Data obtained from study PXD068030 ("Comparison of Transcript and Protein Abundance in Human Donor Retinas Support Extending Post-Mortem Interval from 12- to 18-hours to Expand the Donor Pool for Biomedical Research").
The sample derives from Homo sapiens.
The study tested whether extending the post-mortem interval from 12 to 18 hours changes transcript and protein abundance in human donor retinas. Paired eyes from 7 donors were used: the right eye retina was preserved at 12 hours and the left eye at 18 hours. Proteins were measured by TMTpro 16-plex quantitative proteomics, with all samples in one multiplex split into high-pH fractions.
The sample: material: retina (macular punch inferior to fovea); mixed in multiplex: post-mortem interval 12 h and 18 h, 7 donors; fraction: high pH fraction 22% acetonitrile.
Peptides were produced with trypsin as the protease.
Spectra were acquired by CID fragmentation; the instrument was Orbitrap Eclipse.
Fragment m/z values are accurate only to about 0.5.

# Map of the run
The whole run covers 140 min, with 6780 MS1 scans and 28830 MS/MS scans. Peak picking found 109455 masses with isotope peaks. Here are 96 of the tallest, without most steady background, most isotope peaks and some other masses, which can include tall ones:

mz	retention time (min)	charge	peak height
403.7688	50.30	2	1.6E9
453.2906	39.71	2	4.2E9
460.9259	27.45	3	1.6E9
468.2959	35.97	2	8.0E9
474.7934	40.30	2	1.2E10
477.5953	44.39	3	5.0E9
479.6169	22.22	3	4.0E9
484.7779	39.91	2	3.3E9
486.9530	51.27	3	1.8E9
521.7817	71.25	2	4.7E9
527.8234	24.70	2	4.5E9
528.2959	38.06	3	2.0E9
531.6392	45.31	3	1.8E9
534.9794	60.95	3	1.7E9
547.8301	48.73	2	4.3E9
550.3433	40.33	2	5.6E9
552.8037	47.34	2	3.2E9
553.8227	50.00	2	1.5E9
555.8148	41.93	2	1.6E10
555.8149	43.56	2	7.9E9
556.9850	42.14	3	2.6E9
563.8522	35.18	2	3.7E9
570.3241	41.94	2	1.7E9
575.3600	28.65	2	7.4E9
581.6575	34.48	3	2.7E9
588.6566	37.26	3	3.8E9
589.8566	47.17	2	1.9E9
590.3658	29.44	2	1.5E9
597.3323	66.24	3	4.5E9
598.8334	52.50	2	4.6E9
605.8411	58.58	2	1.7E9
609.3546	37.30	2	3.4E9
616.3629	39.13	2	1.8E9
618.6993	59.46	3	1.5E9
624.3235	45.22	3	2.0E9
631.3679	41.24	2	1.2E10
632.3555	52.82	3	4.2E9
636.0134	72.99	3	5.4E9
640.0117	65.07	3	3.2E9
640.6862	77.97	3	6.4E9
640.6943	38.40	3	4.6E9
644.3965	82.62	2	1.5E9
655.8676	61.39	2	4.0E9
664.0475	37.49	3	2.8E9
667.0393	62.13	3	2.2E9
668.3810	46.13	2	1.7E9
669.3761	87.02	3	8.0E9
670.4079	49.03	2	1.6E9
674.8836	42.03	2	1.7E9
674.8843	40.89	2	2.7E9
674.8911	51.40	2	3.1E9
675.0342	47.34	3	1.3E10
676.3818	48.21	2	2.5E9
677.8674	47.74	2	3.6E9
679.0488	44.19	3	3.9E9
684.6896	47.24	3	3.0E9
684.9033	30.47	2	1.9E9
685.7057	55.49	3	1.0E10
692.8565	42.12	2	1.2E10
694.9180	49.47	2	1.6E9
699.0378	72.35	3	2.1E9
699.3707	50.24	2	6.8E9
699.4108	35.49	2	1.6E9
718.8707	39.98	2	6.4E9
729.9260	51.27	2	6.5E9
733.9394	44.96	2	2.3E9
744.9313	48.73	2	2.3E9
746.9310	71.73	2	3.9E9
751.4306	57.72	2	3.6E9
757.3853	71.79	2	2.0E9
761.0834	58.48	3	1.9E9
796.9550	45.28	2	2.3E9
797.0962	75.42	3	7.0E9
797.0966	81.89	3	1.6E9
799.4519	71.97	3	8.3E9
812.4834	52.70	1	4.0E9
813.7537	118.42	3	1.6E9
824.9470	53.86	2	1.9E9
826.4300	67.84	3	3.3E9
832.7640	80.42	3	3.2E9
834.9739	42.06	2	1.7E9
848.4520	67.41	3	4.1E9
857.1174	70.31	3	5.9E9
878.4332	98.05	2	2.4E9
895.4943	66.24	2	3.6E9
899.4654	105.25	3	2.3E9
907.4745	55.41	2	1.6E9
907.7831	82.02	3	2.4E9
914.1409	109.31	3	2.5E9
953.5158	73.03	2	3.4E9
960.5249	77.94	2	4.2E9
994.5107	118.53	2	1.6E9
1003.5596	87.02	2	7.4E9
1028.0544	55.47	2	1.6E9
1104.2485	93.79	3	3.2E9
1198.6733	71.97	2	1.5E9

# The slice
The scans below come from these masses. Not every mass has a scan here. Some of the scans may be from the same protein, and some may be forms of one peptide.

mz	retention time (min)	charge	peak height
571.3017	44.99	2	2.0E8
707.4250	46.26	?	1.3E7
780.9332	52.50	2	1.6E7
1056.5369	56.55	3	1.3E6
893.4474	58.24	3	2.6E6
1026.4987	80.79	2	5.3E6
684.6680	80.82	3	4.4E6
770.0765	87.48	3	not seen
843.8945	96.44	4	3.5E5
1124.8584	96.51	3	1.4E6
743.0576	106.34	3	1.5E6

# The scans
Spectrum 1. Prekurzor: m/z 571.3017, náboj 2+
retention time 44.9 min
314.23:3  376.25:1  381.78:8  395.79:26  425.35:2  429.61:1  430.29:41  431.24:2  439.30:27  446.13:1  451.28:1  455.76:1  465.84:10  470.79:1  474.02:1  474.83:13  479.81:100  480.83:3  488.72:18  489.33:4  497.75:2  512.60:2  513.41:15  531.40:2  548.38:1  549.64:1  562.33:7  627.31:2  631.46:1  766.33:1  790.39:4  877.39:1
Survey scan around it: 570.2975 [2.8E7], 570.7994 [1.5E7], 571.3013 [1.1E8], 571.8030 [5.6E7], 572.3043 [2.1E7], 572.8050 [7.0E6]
Annotated peaks:
mz,ion
513.41,b2 +[TMTpro]-AH
314.23,b4++ +GG
790.39,b5 +Y
395.79,b5++
439.30,b6++ +S
488.72,b7++ +V
430.29,b6-H2O++
479.81,b7-H2O++
562.33,parent-H2O++
Possible sequences:
1. [TMTpro]-AHGGYSVF, 98%
Source protein: ATP synthase F(1) complex subunit beta, mitochondrial (ATP5F1B, P06576)

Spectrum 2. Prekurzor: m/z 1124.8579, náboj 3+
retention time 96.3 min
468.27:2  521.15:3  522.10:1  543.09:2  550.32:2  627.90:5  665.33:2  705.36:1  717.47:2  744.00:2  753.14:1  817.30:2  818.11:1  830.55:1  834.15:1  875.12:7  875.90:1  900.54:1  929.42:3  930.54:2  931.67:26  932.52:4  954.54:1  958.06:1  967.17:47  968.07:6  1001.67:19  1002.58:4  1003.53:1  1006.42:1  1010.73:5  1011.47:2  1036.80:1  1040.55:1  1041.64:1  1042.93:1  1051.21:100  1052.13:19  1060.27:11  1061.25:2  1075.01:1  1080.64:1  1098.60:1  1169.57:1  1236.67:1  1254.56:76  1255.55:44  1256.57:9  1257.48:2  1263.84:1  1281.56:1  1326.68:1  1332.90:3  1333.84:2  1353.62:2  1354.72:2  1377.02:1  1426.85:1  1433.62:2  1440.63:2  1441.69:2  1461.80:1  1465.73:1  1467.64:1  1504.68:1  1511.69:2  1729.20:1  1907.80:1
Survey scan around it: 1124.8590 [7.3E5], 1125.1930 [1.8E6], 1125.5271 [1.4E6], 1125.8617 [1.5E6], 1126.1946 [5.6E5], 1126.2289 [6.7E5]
Annotated peaks:
mz,ion
550.32,y4
929.42,y7 +TYD
1254.56,y10 +PPM
627.90,y10++
1353.62,y11 +V
1511.69,y13 +AS
468.27,b1 +[TMTpro]-Y
817.30,b11++
875.12,b12++ +D
931.67,b13++ +L
967.17,b14++ +A
1010.73,b15++ +S
1060.27,b16++ +V
1001.67,b15-H2O++
1051.21,b16-H2O++
930.54,y7 13C
1255.55,y10 13C
1354.72,y11 13C
Possible sequences:
1. [TMTpro]-YPNFDVEYTAEDLASVPPMTYDPYDR, 99%
Source protein: Protein virilizer homolog (VIRMA, Q69YN4)

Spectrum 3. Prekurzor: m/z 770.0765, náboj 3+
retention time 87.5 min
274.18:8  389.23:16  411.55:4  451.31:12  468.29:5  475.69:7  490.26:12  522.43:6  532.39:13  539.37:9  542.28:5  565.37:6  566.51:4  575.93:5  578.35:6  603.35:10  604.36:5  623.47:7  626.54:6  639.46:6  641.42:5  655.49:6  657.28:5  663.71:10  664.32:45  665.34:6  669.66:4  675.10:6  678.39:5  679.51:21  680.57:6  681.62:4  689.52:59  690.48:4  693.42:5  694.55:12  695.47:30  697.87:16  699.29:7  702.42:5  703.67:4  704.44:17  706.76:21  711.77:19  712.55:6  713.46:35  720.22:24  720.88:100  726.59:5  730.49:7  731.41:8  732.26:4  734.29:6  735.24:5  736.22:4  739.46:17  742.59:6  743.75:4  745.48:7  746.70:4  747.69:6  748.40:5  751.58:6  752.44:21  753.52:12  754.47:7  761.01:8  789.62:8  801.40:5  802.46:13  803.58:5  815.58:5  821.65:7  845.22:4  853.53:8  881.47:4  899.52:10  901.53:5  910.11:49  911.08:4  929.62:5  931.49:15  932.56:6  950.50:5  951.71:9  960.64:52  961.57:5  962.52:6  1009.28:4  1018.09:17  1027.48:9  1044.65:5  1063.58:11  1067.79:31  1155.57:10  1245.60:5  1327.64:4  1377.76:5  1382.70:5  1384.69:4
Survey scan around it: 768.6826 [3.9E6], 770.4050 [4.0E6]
Annotated peaks:
mz,ion
274.18,y2 +VR
389.23,y3 +D
490.26,y4 +T
603.35,y5 +I
731.41,y6 +Q
802.46,y7 +A
931.49,y8 +E
1044.65,y9 +L
1245.60,y11 +SN
623.47,y11++
565.37,b2 +[TMTpro]-M[Oxidation]I
693.42,b3 +Q
950.50,b5 +EQ
1063.58,b6 +I
532.39,b6++
1377.76,b9 +SNL
689.52,b9++
789.62,b11++ +EA
910.11,b13++ +QI
960.64,b14++ +T
1018.09,b15++ +D
1067.79,b16++ +V
713.46,y6-H2O
1027.48,y9-NH3
951.71,b14-H2O++
604.36,y5 13C
732.26,y6 13C
803.58,y7 13C
Possible sequences:
1. [TMTpro]-M[Oxidation]IQEQISNLEAQITDVR, 99%
Source protein: Keratin, type I cytoskeletal 9 (KRT9, P35527) (or a close relative), a common contaminant

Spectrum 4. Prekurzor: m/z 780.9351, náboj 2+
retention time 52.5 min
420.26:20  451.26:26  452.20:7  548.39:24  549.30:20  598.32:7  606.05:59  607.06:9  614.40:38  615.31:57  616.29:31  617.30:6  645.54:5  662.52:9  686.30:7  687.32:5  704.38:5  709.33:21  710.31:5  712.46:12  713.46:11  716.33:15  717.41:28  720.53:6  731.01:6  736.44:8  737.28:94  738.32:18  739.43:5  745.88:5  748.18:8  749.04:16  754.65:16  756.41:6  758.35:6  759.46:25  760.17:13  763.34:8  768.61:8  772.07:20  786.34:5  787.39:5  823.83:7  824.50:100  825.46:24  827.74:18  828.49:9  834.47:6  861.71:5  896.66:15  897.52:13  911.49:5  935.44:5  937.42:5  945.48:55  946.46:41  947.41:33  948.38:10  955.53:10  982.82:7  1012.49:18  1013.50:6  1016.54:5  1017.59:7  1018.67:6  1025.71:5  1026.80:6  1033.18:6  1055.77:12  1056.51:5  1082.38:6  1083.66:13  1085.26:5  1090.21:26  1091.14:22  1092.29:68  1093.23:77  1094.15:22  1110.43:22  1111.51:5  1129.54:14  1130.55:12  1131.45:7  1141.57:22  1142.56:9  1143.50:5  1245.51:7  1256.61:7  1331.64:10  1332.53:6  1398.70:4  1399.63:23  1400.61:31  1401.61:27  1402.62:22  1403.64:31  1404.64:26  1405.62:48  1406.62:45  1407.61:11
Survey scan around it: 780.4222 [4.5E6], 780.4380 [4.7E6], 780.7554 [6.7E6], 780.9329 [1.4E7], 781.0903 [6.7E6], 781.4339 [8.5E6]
Annotated peaks:
mz,ion
451.26,y1 +K[TMTpro]
614.40,y2 +Y
824.50,y4 +PI
955.53,y5 +M
1012.49,y6 +G
1141.57,y7 +E
420.26,b1 +[TMTpro]-D
737.28,b4 +EGM
834.47,b5 +P
1110.43,b7 +IY
709.33,a4 or y3-H2O
772.07,parent-H2O++
452.20,y1 13C
738.32,b4 13C
825.46,y4 13C
1013.50,y6 13C
1111.51,b7 13C
1142.56,y7 13C
Possible sequences:
1. [TMTpro]-DEGMPIYK[TMTpro], 99%
Source protein: DnaJ homolog subfamily A member 4 (DNAJA4, Q8WW22)

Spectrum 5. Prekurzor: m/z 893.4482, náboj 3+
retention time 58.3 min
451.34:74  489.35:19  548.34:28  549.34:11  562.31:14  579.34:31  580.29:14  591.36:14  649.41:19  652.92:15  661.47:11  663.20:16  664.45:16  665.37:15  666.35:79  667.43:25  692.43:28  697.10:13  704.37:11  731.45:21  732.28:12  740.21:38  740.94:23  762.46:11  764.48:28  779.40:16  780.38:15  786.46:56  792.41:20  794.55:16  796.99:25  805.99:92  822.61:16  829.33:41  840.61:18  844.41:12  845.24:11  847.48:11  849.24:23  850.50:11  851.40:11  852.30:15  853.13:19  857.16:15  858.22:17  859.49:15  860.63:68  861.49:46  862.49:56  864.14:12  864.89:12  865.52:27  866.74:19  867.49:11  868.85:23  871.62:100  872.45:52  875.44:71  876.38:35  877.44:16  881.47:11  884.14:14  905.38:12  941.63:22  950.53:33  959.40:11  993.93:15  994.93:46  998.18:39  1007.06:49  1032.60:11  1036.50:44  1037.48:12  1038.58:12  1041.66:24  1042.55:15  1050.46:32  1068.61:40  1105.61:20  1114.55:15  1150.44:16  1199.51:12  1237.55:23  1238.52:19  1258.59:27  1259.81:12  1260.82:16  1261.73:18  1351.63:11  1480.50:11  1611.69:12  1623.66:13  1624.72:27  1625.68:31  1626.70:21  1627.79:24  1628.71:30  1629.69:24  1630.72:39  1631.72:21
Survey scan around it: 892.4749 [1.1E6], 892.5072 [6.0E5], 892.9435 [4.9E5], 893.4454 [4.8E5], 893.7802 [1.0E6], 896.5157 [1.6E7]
Annotated peaks:
mz,ion
451.34,y1 +K[TMTpro]
579.34,y2 +Q
666.35,y3 +S
779.40,y4 +L
1068.61,y7 +SSD
1199.51,y8 +M
792.41,b4
905.38,b5 +L
1036.50,b6 +M
1237.55,b8 +NS
1351.63,b9 +N
740.21,b10++ +Q
805.99,b11++ +M
950.53,b14++ +SSD
1007.06,b15++ +L
1050.46,b16++ +S
1114.55,b17++ +Q
562.31,y2-NH3
649.41,y3-NH3
762.46,y4-NH3
731.45,b10-H2O++
796.99,b11-H2O++
998.18,b15-H2O++
1105.61,b17-H2O++
580.29,y2 13C
667.43,y3 13C
1037.48,b6 13C
1238.52,b8 13C
Possible sequences:
1. [TMTpro]-TQEELMNSNQMSSDLSQK[TMTpro], 99%
Source protein: Golgin subfamily A member 1 (GOLGA1, Q92805)

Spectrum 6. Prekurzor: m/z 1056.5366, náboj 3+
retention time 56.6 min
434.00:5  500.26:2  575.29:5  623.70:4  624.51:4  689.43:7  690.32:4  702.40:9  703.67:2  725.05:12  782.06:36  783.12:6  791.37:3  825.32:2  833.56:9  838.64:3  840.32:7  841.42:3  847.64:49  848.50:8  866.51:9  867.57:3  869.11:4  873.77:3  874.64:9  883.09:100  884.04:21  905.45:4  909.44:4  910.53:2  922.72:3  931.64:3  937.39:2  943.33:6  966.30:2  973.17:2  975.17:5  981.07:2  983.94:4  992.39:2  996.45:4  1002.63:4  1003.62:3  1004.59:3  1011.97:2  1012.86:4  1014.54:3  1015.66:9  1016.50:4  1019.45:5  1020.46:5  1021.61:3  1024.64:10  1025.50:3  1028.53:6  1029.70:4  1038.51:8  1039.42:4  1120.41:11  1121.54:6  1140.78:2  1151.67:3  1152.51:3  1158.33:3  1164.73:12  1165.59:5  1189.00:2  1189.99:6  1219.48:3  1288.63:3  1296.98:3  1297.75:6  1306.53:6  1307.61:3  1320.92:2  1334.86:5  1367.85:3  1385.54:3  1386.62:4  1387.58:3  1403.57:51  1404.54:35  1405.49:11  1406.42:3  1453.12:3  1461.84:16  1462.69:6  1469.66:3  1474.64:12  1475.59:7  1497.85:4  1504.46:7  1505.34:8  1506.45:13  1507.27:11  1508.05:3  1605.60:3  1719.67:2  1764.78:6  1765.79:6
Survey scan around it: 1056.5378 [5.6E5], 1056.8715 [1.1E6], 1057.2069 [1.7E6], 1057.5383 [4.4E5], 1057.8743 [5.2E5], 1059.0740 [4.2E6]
Annotated peaks:
mz,ion
575.29,y5
791.37,y7 +TD
905.45,y8 +N
1019.45,y9 +N
1120.41,y10 +T
1219.48,y11 +V
1306.53,y12 +S
1403.57,y13 +P
702.40,y13++
1474.64,y14 +A
1605.60,y15 +M
1719.67,y16 +N
1151.67,y22++
1367.85,y23++ +K[TMTpro]
866.51,b2 +[TMTpro]-EK[TMTpro]
1020.46,b4 +PG
725.05,b8++
782.06,b9++ +N
847.64,b10++ +M
1764.78,b11 +A
883.09,b11++
1024.64,b14++ +PSV
1189.00,b17++ +TNN
1461.84,b22++
1015.66,b14-H2O++
867.57,b2 13C
1021.61,b4 13C
1121.54,y10 13C
1307.61,y12 13C
1404.54,y13 13C
1475.59,y14 13C
1765.79,b11 13C
Possible sequences:
1. [TMTpro]-EK[TMTpro]PGPEMANMAPSVTNNTDLTDAR, 99%
Source protein: Golgin subfamily A member 1 (GOLGA1, Q92805)

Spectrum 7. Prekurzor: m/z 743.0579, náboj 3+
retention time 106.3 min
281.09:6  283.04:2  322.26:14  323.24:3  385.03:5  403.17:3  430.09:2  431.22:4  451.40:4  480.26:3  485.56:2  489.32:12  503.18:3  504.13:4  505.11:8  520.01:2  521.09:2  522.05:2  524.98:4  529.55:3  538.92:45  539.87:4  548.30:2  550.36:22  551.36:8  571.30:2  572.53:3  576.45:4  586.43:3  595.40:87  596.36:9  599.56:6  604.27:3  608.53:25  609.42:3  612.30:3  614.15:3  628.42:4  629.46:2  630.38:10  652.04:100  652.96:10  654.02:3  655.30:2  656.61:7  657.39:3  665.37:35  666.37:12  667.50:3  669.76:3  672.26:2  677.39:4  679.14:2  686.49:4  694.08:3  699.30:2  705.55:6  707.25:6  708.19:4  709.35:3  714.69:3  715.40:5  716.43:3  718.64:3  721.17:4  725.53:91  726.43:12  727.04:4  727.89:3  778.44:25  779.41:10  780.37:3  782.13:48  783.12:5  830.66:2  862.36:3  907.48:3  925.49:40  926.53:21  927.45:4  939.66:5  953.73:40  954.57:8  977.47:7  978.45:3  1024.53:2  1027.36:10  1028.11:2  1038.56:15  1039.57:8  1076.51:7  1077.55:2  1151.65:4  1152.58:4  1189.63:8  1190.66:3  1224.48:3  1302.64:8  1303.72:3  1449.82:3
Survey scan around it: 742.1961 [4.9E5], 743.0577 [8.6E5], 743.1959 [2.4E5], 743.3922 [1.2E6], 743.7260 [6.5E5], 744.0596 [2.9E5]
Annotated peaks:
mz,ion
322.26,y2 +FR
550.36,y4 +N[Deamidated]I
665.37,y5 +D
778.44,y6 +I
925.49,y7 +F
1038.56,y8 +L
520.01,y8++
1151.65,y9 +L
576.45,y9++
548.30,b2 +[TMTpro]-DQ
677.39,b3 +E
862.36,b5 +GQ
977.47,b6 +D
489.32,b6++
1076.51,b7 +V
538.92,b7++
1189.63,b8 +L
595.40,b8++
1302.64,b9 +L
652.04,b9++
1449.82,b10 +F
725.53,b10++
782.13,b11++ +I
953.73,b14++ +DN[Deamidated]I
1027.36,b15++ +F
907.48,y7-H2O
551.36,y4 13C
666.37,y5 13C
779.41,y6 13C
926.53,y7 13C
978.45,b6 13C
1039.57,y8 13C
1077.55,b7 13C
1190.66,b8 13C
1303.72,b9 13C
Possible sequences:
1. [TMTpro]-DQEGQDVLLFIDN[Deamidated]IFR, 90%
Source protein: ATP synthase F(1) complex subunit beta, mitochondrial (ATP5F1B, P06576)

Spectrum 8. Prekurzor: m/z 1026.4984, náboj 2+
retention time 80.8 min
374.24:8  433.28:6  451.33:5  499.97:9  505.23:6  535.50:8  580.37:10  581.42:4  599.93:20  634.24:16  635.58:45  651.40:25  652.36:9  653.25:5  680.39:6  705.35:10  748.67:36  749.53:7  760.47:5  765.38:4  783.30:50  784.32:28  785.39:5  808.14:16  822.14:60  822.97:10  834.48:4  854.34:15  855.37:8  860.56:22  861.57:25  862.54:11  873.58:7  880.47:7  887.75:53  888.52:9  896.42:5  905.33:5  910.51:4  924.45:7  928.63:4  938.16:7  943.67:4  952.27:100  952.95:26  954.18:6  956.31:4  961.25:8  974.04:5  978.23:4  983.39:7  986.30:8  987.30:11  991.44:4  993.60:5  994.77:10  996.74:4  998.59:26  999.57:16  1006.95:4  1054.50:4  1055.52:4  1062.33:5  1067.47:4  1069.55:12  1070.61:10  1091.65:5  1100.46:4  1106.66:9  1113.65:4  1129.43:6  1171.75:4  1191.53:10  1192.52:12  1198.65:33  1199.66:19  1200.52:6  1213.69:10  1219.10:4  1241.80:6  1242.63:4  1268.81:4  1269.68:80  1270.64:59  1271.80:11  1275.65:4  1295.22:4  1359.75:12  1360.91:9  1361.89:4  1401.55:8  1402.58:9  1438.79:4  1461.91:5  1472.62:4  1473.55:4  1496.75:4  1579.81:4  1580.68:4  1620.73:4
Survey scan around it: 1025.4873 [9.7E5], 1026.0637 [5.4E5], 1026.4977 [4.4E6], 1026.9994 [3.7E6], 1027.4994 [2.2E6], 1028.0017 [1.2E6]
Annotated peaks:
mz,ion
783.30,y6
854.34,y7 +A
983.39,y8 +E
1054.50,y9 +A
1191.53,y10 +H
1401.55,y12 +PI
1472.62,y13 +A
433.28,b1 +[TMTpro]-Q
580.37,b2 +F
651.40,b3 +A
861.57,b5 +PI
998.59,b6 +H
1069.55,b7 +A
535.50,b7++
1198.65,b8 +E
599.93,b8++
1269.68,b9 +A
635.58,b9++
822.14,b12++ +PEF
887.75,b13++ +M
952.27,b14++ +E
765.38,y6-H2O
634.24,b3-NH3
748.67,b11++ or b4
581.42,b2 13C
652.36,b3 13C
784.32,y6 13C
855.37,y7 13C
862.54,b5 13C
999.57,b6 13C
1070.61,b7 13C
1199.66,b8 13C
1270.64,b9 13C
1473.55,y13 13C
Possible sequences:
1. [TMTpro]-QFAPIHAEAPEFMEM, 99%
Source protein: ATP synthase F(1) complex subunit beta, mitochondrial (ATP5F1B, P06576)

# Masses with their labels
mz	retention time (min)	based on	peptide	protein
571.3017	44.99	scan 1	[TMTpro]-AHGGYSVF	ATP5F1B
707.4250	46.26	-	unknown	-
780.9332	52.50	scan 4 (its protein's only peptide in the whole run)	[TMTpro]-DEGMPIYK[TMTpro]	DNAJA4 (rests on one peptide)
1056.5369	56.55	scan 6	[TMTpro]-EK[TMTpro]PGPEMANMAPSVTNNTDLTDAR	GOLGA1
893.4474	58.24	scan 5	[TMTpro]-TQEELMNSNQMSSDLSQK[TMTpro]	GOLGA1
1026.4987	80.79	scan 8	[TMTpro]-QFAPIHAEAPEFMEM	ATP5F1B
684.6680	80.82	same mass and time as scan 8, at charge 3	[TMTpro]-QFAPIHAEAPEFMEM	ATP5F1B
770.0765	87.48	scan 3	[TMTpro]-M[Oxidation]IQEQISNLEAQITDVR	KRT9 (or a close relative), a contaminant
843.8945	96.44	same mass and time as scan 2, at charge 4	[TMTpro]-YPNFDVEYTAEDLASVPPMTYDPYDR	VIRMA
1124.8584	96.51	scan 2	[TMTpro]-YPNFDVEYTAEDLASVPPMTYDPYDR	VIRMA
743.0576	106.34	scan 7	[TMTpro]-DQEGQDVLLFIDN[Deamidated]IFR	ATP5F1B

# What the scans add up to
- Scans 1, 7 and 8: 3 peptides of ATP synthase F(1) complex subunit beta, mitochondrial (ATP5F1B, P06576). These scans cover residues 162-176, 226-233 and 295-310 of its 529 residues.
- Scans 5 and 6: 2 peptides of Golgin subfamily A member 1 (GOLGA1, Q92805). These scans cover residues 212-229 and 668-691 of its 767 residues.